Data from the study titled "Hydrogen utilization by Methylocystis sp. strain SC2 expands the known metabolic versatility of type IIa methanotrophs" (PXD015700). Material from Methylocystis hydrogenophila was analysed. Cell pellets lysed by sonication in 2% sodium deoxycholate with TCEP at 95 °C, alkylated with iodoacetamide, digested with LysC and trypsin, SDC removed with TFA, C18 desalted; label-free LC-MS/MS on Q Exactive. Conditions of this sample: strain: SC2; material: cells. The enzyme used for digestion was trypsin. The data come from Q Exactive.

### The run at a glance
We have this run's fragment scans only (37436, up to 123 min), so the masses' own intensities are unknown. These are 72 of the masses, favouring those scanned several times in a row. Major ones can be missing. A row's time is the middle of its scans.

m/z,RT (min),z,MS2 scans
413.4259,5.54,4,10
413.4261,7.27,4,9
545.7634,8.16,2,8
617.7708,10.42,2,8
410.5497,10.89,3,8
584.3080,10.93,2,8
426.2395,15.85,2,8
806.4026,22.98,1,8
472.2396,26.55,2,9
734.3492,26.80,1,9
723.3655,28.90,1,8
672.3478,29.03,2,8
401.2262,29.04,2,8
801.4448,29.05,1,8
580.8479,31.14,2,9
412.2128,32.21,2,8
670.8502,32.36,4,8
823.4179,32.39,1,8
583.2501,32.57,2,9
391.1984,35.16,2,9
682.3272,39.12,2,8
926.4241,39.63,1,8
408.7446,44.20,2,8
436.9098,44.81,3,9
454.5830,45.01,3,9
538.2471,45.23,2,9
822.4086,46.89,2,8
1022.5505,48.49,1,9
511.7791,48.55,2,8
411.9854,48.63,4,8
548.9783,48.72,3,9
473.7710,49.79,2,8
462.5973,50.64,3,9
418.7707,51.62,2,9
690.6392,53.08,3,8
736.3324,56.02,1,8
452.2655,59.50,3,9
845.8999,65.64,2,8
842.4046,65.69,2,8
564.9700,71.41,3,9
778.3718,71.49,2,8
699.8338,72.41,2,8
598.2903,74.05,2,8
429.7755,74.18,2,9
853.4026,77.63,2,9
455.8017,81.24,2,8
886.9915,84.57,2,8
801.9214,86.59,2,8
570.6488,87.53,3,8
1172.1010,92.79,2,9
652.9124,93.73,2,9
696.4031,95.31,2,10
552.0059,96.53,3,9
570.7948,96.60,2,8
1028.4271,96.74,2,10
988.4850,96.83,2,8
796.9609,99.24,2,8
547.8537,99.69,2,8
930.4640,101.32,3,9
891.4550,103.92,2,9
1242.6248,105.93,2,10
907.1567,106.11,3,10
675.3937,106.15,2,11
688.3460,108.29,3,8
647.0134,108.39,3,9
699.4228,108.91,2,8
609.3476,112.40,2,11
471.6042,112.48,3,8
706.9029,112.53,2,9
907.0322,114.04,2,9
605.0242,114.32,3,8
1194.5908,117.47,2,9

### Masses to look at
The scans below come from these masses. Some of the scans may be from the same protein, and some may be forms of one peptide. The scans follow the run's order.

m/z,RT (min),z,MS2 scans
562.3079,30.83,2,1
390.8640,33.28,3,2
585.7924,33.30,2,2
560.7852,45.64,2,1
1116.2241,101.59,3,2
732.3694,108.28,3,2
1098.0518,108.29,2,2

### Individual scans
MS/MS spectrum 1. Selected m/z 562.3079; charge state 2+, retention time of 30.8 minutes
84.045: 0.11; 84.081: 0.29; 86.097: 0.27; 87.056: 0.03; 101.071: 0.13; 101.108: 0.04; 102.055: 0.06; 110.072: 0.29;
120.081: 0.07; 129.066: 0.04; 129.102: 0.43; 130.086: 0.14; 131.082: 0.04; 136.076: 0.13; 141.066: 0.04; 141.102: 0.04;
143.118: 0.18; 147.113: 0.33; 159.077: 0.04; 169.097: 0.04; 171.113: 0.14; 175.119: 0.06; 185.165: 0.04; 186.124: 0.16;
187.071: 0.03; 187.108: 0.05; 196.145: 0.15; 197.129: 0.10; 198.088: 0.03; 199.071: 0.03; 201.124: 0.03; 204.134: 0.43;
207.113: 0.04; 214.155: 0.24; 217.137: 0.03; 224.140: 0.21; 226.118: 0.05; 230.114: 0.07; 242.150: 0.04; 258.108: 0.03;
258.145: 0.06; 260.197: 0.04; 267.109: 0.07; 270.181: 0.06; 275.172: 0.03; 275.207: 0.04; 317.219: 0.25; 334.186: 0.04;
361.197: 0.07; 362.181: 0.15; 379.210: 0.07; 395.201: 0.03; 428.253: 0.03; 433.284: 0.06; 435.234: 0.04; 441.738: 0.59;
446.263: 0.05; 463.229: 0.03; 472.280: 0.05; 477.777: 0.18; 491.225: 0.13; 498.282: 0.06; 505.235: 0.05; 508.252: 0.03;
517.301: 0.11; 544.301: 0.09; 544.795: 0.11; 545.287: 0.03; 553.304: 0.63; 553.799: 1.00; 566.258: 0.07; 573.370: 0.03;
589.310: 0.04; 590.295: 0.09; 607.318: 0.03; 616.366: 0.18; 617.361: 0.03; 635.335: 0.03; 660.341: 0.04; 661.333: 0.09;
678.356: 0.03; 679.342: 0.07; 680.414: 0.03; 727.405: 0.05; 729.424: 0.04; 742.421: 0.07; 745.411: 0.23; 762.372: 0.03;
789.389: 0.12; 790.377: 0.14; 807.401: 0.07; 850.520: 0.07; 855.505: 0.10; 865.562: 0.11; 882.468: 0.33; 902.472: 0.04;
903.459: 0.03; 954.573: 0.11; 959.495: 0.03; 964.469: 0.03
Putative IDs:
1. QLHEVAELGK (prob. 0.99)
From: Uncharacterized protein (F7D13_15245, A0ABX6EKF6, Methylocystis rosea)
Interpreted peaks:
84.05 → imm. E-H2O
84.08 → imm. K-NH3
86.10 → imm. L/I
101.07 → a1
101.11 → imm. K
102.06 → imm. E
110.07 → imm. H
129.10 → y1-H2O
130.09 → y1-NH3
143.12 → VA-CO internal
147.11 → y1
171.11 → VA internal
186.12 → y2-H2O
187.11 → y2-NH3
204.13 → y2
214.16 → a2
224.14 → b2-H2O
242.15 → b2
267.11 → HE internal
317.22 → y3
361.20 → b3-H2O
362.18 → b3-NH3
379.21 → b3
395.20 → b7-H2O 2+
428.25 → y4-H2O
441.74 → y8 2+
446.26 → y4
491.23 → b4-NH3
498.28 → y9 2+
508.25 → b4
517.30 → y5
553.30 → precursor-H2O 2+
553.80 → precursor-NH3 2+
589.31 → b5-H2O
590.30 → b5-NH3
607.32 → b5
616.37 → y6
660.34 → b6-H2O
661.33 → b6-NH3
678.36 → b6
727.41 → y7-H2O
745.41 → y7
789.39 → b7-H2O
790.38 → b7-NH3
807.40 → b7
882.47 → y8
902.47 → b8-H2O
903.46 → b8-NH3
959.50 → b9-H2O

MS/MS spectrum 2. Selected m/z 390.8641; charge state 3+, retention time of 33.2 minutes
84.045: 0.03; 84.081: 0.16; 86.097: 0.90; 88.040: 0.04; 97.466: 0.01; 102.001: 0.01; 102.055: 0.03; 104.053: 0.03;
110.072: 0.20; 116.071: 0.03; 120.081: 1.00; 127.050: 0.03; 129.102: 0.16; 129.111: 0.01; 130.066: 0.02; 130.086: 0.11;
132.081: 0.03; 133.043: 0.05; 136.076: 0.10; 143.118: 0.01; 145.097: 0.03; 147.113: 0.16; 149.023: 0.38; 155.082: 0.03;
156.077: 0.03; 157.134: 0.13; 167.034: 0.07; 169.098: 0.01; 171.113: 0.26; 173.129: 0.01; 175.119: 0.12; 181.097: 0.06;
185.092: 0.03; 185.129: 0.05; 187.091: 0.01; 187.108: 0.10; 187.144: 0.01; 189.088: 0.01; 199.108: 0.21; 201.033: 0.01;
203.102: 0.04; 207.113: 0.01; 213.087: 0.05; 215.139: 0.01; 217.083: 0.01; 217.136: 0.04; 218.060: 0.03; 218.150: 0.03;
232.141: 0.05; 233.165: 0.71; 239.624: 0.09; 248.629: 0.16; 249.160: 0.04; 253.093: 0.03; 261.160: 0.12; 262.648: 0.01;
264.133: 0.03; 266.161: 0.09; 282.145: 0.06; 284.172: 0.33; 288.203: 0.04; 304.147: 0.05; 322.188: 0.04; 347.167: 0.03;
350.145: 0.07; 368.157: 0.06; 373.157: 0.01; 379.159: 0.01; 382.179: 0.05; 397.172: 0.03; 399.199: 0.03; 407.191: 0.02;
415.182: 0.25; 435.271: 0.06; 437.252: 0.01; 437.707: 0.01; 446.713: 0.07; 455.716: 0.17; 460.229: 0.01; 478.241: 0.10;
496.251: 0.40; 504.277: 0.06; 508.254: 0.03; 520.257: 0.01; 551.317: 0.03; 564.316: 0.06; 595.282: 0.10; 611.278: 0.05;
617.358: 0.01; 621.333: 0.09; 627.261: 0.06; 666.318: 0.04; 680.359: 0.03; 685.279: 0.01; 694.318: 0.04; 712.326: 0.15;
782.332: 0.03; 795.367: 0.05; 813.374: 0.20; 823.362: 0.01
Putative IDs:
1. LFPTTDPDHK (prob. 0.99)
From: Uncharacterized protein (F7D13_15245, A0ABX6EKF6, Methylocystis rosea)
Interpreted peaks:
84.08 → imm. K-NH3
86.10 → imm. L/I
88.04 → imm. D
110.07 → imm. H
120.08 → imm. F
129.10 → y1-H2O
130.09 → y1-NH3
147.11 → y1
171.11 → PT-CO internal
181.10 → PT-H2O internal
185.09 → DP-CO internal
189.09 → TD-CO internal
199.11 → PT internal
203.10 → TT internal
213.09 → DP internal
217.08 → TD internal
233.17 → a2
239.62 → y4-H2O 2+
248.63 → y4 2+
253.09 → DH internal
261.16 → b2
266.16 → y2-H2O
284.17 → y2
304.15 → y8 3+
350.15 → PDH internal
399.20 → y3
407.19 → y7 2+
415.18 → PTTD internal
446.71 → y8-H2O 2+
455.72 → y8 2+
478.24 → y4-H2O
496.25 → y4
611.28 → y5
627.26 → PTTDPD internal
694.32 → y6-H2O
712.33 → y6
795.37 → y7-H2O
813.37 → y7

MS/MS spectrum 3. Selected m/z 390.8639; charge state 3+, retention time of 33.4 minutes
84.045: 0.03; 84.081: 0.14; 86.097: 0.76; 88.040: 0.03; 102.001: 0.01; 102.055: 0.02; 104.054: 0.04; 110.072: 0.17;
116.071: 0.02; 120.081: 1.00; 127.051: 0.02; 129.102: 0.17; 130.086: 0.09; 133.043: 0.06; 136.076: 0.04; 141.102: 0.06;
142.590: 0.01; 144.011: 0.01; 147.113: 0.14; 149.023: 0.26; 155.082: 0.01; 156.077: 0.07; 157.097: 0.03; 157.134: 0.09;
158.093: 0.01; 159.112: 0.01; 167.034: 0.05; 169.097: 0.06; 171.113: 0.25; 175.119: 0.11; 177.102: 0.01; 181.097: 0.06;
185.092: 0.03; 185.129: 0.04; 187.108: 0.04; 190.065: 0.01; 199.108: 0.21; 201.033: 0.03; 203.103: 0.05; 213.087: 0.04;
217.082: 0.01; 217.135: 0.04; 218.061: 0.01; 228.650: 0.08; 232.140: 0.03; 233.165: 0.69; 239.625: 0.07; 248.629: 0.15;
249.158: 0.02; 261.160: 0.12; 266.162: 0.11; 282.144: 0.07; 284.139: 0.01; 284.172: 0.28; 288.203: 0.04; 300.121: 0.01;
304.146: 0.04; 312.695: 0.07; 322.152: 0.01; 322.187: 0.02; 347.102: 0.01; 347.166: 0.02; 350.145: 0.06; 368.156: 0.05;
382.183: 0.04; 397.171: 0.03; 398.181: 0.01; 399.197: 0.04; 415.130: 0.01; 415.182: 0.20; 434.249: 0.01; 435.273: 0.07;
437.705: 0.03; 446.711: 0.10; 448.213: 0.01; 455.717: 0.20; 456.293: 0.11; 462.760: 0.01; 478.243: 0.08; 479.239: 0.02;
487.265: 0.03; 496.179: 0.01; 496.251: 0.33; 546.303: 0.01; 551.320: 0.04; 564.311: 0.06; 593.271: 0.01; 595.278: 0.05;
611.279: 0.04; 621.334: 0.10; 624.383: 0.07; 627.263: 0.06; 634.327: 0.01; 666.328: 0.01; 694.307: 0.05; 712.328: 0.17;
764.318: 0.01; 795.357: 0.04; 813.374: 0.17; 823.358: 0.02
Same precursor as scan 2 and at about the same time. Recurring here: that scan's y3, y4, y4 2+, y5, y6, y7, y8 2+ and y8 3+.
Putative IDs:
1. LFPTTDPDHK (prob. 0.99)
From: Uncharacterized protein (F7D13_15245, A0ABX6EKF6, Methylocystis rosea)
Interpreted peaks:
84.08 → imm. K-NH3
86.10 → imm. L/I
88.04 → imm. D
110.07 → imm. H
120.08 → imm. F
129.10 → y1-H2O
130.09 → y1-NH3
142.59 → y2 2+
147.11 → y1
171.11 → PT-CO internal
181.10 → PT-H2O internal
185.09 → DP-CO internal
199.11 → PT internal
203.10 → TT internal
213.09 → DP internal
217.08 → TD internal
233.17 → a2
239.63 → y4-H2O 2+
248.63 → y4 2+
261.16 → b2
266.16 → y2-H2O
284.17 → y2
304.15 → y8 3+
350.15 → PDH internal
398.18 → y7-H2O 2+
399.20 → y3
415.18 → PTTD internal
446.71 → y8-H2O 2+
455.72 → y8 2+
478.24 → y4-H2O
496.25 → y4
593.27 → y5-H2O
611.28 → y5
627.26 → PTTDPD internal
712.33 → y6
795.36 → y7-H2O
813.37 → y7

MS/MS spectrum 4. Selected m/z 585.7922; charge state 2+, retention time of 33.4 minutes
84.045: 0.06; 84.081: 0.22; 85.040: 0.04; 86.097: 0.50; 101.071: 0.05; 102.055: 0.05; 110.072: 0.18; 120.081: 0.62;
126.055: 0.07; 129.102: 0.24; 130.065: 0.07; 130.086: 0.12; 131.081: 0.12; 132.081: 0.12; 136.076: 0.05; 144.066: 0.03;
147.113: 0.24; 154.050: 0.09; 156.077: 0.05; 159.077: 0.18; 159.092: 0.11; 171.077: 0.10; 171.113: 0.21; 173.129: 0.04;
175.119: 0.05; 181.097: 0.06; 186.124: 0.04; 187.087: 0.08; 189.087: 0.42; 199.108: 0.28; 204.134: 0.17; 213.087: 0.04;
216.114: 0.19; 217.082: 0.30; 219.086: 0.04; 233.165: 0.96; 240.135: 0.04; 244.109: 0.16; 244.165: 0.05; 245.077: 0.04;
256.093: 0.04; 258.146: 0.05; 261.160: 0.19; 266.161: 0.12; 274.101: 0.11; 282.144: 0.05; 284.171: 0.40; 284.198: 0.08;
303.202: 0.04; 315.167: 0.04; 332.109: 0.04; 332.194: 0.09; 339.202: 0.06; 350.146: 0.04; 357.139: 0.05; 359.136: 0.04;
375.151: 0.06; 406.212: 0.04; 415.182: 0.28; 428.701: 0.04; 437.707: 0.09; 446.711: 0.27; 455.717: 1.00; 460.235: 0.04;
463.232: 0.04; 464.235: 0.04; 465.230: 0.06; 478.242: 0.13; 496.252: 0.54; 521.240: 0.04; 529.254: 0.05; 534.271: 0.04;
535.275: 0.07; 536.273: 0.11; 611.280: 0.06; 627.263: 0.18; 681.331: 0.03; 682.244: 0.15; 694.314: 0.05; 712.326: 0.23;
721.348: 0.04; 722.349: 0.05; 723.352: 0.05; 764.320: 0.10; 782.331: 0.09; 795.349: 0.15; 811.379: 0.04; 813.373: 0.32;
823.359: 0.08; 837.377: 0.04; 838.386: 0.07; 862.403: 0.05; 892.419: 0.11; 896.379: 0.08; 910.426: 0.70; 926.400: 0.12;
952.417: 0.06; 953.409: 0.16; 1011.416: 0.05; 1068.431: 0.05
The same neutral mass as scan 3, in a different charge state and at about the same time. Recurring here: scan 3's b2, y1, y2, y4, y5, y6, y7 and y8 2+.
Putative IDs:
1. LFPTTDPDHK (prob. 0.99)
From: Uncharacterized protein (F7D13_15245, A0ABX6EKF6, Methylocystis rosea)
Interpreted peaks:
84.08 → imm. K-NH3
86.10 → imm. L/I
110.07 → imm. H
120.08 → imm. F
129.10 → y1-H2O
130.09 → y1-NH3
147.11 → y1
171.11 → PT-CO internal
181.10 → PT-H2O internal
189.09 → TD-CO internal
199.11 → PT internal
213.09 → DP internal
217.08 → TD internal
233.17 → a2
261.16 → b2
266.16 → y2-H2O
284.17 → y2
350.15 → PDH internal
415.18 → PTTD internal
446.71 → y8-H2O 2+
455.72 → y8 2+
478.24 → y4-H2O
496.25 → y4
529.25 → y9 2+
611.28 → y5
627.26 → PTTDPD internal
694.31 → y6-H2O
712.33 → y6
813.37 → y7
892.42 → y8-H2O
910.43 → y8

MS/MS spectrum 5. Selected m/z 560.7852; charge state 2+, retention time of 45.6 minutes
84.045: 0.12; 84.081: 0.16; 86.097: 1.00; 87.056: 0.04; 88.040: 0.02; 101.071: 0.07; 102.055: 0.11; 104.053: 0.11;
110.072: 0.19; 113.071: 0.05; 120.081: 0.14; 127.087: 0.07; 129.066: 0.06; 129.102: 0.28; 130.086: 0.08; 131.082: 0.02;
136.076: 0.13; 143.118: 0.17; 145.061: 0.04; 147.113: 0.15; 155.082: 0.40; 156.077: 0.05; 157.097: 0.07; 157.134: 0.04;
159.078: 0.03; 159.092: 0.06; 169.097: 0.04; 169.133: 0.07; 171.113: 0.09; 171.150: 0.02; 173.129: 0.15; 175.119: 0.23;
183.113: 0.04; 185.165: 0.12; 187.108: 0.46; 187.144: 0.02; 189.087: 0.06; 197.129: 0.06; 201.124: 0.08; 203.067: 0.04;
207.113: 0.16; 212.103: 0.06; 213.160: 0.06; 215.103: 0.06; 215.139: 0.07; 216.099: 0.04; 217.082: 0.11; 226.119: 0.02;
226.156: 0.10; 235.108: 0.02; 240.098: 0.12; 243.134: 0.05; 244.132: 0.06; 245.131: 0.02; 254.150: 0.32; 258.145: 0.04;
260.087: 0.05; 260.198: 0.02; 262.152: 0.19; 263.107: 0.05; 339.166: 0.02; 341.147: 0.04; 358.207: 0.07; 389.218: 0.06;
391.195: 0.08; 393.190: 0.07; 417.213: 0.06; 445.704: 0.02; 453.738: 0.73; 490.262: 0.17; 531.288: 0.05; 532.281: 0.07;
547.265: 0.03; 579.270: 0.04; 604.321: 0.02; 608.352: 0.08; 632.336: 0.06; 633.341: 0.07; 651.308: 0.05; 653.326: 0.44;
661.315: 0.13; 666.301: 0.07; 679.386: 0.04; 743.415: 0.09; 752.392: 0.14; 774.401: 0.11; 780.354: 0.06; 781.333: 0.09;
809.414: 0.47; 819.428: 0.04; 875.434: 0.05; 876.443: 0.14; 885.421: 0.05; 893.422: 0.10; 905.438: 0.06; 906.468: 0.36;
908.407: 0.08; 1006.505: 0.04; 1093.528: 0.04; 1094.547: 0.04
Putative IDs:
1. DVPGVYVESR (prob. 0.99)
From: TonB-dependent receptor (F7D13_11190, A0ABX6EID4, Methylocystis rosea)
Interpreted peaks:
84.05 → imm. E-H2O
88.04 → a1
102.06 → imm. E
136.08 → imm. Y
175.12 → y1
187.11 → a2
215.10 → b2
254.15 → VPG internal
262.15 → y2
391.20 → y3
417.21 → PGVY internal
453.74 → y8 2+
490.26 → y4
653.33 → y5
752.39 → y6
809.41 → y7
906.47 → y8

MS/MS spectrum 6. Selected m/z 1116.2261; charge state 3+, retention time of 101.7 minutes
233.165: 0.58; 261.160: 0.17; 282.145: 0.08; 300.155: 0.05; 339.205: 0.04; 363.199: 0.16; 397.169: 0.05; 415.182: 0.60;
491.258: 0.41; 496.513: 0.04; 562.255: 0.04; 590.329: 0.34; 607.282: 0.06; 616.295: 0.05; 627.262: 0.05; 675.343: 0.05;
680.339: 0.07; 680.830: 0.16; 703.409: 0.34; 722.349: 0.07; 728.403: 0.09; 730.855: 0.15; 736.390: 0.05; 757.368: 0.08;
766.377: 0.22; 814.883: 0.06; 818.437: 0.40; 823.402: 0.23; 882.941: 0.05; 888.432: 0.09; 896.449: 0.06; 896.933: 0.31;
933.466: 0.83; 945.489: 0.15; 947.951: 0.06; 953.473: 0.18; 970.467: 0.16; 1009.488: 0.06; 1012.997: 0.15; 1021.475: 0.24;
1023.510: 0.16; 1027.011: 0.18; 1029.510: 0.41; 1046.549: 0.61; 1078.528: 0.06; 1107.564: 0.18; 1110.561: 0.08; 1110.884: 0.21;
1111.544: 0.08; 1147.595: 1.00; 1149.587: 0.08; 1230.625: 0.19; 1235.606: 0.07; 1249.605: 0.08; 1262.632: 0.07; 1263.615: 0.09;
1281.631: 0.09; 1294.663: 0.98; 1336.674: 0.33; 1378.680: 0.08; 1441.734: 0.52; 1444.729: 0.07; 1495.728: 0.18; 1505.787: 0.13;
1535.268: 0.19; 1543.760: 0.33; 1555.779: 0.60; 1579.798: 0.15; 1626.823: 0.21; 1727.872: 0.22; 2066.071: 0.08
Against scan 2, the neutral mass is about 2176.09 Da heavier. Recurring here: that scan's b2. Shifted by that mass, divided by the ion's charge: that scan's y4 2+ to 1336.67 (y24 2+ here), y8 2+ to 1543.76 (y28 2+ here).
Putative IDs:
1. LFPTTDPDHKEPLQTANFFTIDDIVGASTR (prob. 0.99)
From: Uncharacterized protein (F7D13_15245, A0ABX6EKF6, Methylocystis rosea)
Interpreted peaks:
233.17 → a2
261.16 → b2
282.15 → PTT-H2O internal
300.16 → PTT internal
339.21 → PLQ internal
363.20 → y3
415.18 → PTTD internal
491.26 → y5
590.33 → y6
607.28 → PDHKE internal
627.26 → PTTDPD internal
675.34 → b6
680.83 → b12-H2O 2+
703.41 → y7
818.44 → y8
896.45 → b16 2+
933.47 → y9
953.47 → b17 2+
1027.01 → b18 2+
1029.51 → y10-NH3
1046.55 → y10
1078.53 → y29 3+
1110.56 → precursor-NH3 3+
1147.60 → y11
1230.63 → y22 2+
1263.62 → b11-H2O
1281.63 → b11
1294.66 → y12
1336.67 → y24 2+
1378.68 → b12
1441.73 → y13
1444.73 → y26 2+
1535.27 → y28-NH3 2+
1543.76 → y28 2+
1555.78 → y14
1626.82 → y15
1727.87 → y16
2066.07 → y19

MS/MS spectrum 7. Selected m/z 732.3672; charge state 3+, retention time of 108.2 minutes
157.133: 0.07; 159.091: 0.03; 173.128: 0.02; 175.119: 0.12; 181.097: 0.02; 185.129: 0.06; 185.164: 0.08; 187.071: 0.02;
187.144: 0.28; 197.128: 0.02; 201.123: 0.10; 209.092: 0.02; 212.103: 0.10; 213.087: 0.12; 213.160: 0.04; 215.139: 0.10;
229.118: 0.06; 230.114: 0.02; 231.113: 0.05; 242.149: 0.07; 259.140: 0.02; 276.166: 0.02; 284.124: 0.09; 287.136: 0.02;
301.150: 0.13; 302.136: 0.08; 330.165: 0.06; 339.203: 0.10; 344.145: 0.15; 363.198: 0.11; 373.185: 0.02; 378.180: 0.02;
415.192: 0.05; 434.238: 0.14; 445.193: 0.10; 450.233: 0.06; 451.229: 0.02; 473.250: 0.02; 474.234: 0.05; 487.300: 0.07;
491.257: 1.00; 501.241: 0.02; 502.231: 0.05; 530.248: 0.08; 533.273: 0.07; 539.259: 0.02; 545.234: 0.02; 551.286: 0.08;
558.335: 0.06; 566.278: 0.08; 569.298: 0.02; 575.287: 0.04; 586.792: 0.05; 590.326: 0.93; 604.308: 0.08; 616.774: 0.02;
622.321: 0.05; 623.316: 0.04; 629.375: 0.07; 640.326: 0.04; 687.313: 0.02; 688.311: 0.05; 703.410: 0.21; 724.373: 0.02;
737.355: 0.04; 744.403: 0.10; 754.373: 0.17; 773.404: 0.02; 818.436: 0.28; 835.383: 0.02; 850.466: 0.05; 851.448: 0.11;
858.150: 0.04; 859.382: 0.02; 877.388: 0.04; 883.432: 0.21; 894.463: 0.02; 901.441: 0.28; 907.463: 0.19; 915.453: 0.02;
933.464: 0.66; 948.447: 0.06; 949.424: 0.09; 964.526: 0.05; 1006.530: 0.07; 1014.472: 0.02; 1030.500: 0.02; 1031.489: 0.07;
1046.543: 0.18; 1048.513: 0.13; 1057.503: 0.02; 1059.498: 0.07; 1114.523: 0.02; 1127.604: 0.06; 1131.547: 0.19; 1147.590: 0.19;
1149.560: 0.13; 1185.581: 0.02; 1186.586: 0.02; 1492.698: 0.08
Against scan 6, this peptide measures about 1151.58 Da lighter. Recurring here: that scan's y3, y5, y6, y7, y8, y9, y10 and y11.
Putative IDs:
1. EPLQTANFFTIDDIVGASTR (prob. 0.99)
From: Uncharacterized protein (F7D13_15245, A0ABX6EKF6, Methylocystis rosea)
Interpreted peaks:
175.12 → y1
185.16 → IV-CO internal
187.14 → TI-CO internal
197.13 → TI-H2O internal
201.12 → ID-CO internal
209.09 → b2-H2O
212.10 → QT-H2O internal
213.16 → IV internal
215.14 → TI internal
229.12 → ID internal
230.11 → QT internal
242.15 → LQ internal
259.14 → y2-NH3
276.17 → y2
287.14 → TAN internal
301.15 → QTA internal
330.17 → TID internal
339.20 → PLQ internal
344.15 → IDD internal
363.20 → y3
415.19 → QTAN internal
434.24 → y4
445.19 → TIDD internal
450.23 → b4-H2O
473.25 → y5-H2O
474.23 → y5-NH3
491.26 → y5
551.29 → b5-H2O
569.30 → b5
590.33 → y6
622.32 → b6-H2O
640.33 → b6
703.41 → y7
754.37 → b7
818.44 → y8
883.43 → b8-H2O
901.44 → b8
915.45 → y9-H2O
933.46 → y9
1030.50 → b9-H2O
1031.49 → b9-NH3
1046.54 → y10
1048.51 → b9
1131.55 → b10-H2O
1147.59 → y11
1149.56 → b10
1492.70 → b13

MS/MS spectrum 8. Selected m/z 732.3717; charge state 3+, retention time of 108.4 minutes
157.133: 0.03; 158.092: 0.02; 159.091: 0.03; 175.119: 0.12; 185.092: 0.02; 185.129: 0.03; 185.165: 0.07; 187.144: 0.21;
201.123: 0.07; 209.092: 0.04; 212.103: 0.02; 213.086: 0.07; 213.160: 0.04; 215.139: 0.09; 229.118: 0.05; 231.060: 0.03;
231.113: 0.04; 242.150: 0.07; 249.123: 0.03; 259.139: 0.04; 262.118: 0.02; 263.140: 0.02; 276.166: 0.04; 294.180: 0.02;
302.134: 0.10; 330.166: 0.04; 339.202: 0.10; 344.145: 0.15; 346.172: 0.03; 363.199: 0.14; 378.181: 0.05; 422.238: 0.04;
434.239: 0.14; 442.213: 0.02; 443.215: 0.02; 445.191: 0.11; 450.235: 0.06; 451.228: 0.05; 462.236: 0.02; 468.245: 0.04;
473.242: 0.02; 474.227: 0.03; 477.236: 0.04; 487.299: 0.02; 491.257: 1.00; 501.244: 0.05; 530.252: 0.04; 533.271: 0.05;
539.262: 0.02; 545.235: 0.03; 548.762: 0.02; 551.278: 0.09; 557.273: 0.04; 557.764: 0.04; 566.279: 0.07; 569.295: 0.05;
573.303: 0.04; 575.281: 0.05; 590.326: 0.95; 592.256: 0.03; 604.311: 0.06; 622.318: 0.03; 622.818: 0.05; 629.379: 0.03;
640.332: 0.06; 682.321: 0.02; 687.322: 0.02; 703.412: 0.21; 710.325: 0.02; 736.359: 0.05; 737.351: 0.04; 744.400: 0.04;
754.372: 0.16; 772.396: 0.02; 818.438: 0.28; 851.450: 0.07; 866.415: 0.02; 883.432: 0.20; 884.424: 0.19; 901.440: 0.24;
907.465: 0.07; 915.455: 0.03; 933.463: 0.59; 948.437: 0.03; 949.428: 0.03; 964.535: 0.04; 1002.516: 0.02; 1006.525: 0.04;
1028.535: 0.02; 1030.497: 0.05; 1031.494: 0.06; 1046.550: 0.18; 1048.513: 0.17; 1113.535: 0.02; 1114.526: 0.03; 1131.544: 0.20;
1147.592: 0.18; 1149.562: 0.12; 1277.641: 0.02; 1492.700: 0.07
Same precursor as scan 7 and at about the same time. Recurring here: that scan's y4, y5, y6, y7, y8, y9, y10 and y11.
Putative IDs:
1. EPLQTANFFTIDDIVGASTR (prob. 0.99)
From: Uncharacterized protein (F7D13_15245, A0ABX6EKF6, Methylocystis rosea)
Interpreted peaks:
158.09 → y1-NH3
175.12 → y1
185.17 → IV-CO internal
187.14 → TI-CO internal
201.12 → ID-CO internal
209.09 → b2-H2O
213.16 → IV internal
215.14 → TI internal
229.12 → ID internal
231.06 → DD internal
231.11 → FT-H2O internal
242.15 → LQ internal
249.12 → FT internal
259.14 → y2-NH3
262.12 → NF internal
276.17 → y2
330.17 → TID internal
339.20 → PLQ internal
344.15 → IDD internal
346.17 → y3-NH3
363.20 → y3
434.24 → y4
443.22 → DDIV internal
445.19 → TIDD internal
450.24 → b4-H2O
468.25 → b4
473.24 → y5-H2O
474.23 → y5-NH3
477.24 → FTID internal
491.26 → y5
551.28 → b5-H2O
569.30 → b5
573.30 → y6-NH3
590.33 → y6
622.32 → b6-H2O
640.33 → b6
703.41 → y7
736.36 → b7-H2O
737.35 → b7-NH3
754.37 → b7
818.44 → y8
883.43 → b8-H2O
884.42 → b8-NH3
901.44 → b8
915.46 → y9-H2O
933.46 → y9
1028.54 → y10-H2O
1030.50 → b9-H2O
1031.49 → b9-NH3
1046.55 → y10
1048.51 → b9
1131.54 → b10-H2O
1147.59 → y11
1149.56 → b10
1277.64 → y12-NH3
1492.70 → b13

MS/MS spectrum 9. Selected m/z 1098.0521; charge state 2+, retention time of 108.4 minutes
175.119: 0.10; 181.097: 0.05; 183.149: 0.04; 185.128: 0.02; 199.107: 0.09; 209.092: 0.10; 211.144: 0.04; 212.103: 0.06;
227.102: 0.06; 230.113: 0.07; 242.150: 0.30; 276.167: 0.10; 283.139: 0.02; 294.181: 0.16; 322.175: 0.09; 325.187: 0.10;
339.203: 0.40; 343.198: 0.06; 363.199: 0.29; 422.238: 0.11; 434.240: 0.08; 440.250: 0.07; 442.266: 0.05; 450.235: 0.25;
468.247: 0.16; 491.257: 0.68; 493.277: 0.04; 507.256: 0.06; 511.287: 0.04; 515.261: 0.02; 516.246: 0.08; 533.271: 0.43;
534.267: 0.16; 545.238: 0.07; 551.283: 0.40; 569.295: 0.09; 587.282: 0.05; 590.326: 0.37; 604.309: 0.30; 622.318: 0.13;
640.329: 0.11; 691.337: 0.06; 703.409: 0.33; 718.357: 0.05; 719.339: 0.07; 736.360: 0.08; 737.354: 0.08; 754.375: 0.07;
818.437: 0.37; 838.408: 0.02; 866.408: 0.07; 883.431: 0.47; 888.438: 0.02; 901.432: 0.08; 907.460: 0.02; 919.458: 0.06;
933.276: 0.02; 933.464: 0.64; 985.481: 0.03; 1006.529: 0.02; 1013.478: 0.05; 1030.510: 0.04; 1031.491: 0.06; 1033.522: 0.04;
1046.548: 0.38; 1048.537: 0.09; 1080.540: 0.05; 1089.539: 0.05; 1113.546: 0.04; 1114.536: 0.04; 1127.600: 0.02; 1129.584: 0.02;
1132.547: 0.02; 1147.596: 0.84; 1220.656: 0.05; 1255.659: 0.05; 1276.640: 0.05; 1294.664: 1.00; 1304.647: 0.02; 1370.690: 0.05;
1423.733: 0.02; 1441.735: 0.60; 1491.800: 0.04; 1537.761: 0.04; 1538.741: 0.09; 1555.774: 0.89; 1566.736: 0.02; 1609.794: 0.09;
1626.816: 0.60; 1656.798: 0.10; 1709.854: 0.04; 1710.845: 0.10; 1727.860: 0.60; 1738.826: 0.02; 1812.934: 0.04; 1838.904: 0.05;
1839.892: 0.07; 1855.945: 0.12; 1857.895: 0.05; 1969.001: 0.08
Same neutral mass as scan 8, in a different charge state and at about the same time. Recurring here: scan 8's y4, y5, y6, y7, y8, y9, y10 and y11.
Putative IDs:
1. EPLQTANFFTIDDIVGASTR (prob. 0.99)
From: Uncharacterized protein (F7D13_15245, A0ABX6EKF6, Methylocystis rosea)
Interpreted peaks:
175.12 → y1
183.15 → PL-CO internal
199.11 → a2
209.09 → b2-H2O
211.14 → PL internal
212.10 → QT-H2O internal
227.10 → b2
230.11 → QT internal
242.15 → LQ internal
276.17 → y2
322.18 → b3-H2O
325.19 → LQT-H2O internal
339.20 → PLQ internal
343.20 → LQT internal
363.20 → y3
434.24 → y4
440.25 → a4
450.24 → b4-H2O
468.25 → b4
491.26 → y5
511.29 → PLQTA internal
515.26 → y10-NH3 2+
551.28 → b5-H2O
569.30 → b5
590.33 → y6
622.32 → b6-H2O
640.33 → b6
703.41 → y7
736.36 → b7-H2O
737.35 → b7-NH3
754.38 → b7
818.44 → y8
883.43 → b8-H2O
919.46 → y17-H2O 2+
933.46 → y9
1031.49 → b9-NH3
1033.52 → y19 2+
1046.55 → y10
1089.54 → precursor-NH3 2+
1129.58 → y11-H2O
1147.60 → y11
1294.66 → y12
1423.73 → y13-H2O
1441.74 → y13
1537.76 → y14-H2O
1538.74 → y14-NH3
1555.77 → y14
1609.79 → y15-NH3
1626.82 → y15
1709.85 → y16-H2O
1710.85 → y16-NH3
1727.86 → y16
1838.90 → y17-NH3
1839.89 → y17-NH3 M+1
1969.00 → y18

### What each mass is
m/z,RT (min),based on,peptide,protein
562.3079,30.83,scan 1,QLHEVAELGK,Uncharacterized protein (A0ABX6EKF6)
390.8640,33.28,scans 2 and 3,LFPTTDPDHK,Uncharacterized protein (A0ABX6EKF6)
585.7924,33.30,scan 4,LFPTTDPDHK,Uncharacterized protein (A0ABX6EKF6)
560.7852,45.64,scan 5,DVPGVYVESR,TonB-dependent receptor (A0ABX6EID4)
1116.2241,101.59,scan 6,LFPTTDPDHKEPLQTANFFTIDDIVGASTR,Uncharacterized protein (A0ABX6EKF6)
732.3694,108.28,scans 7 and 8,EPLQTANFFTIDDIVGASTR,Uncharacterized protein (A0ABX6EKF6)
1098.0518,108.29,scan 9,EPLQTANFFTIDDIVGASTR,Uncharacterized protein (A0ABX6EKF6)

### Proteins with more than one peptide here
- Scans 1, 2, 3, 4, 6, 7, 8 and 9: 4 peptides of Uncharacterized protein (F7D13_15245, A0ABX6EKF6, Methylocystis rosea). These scans cover residues 150-179 and 222-231 of its 361 residues.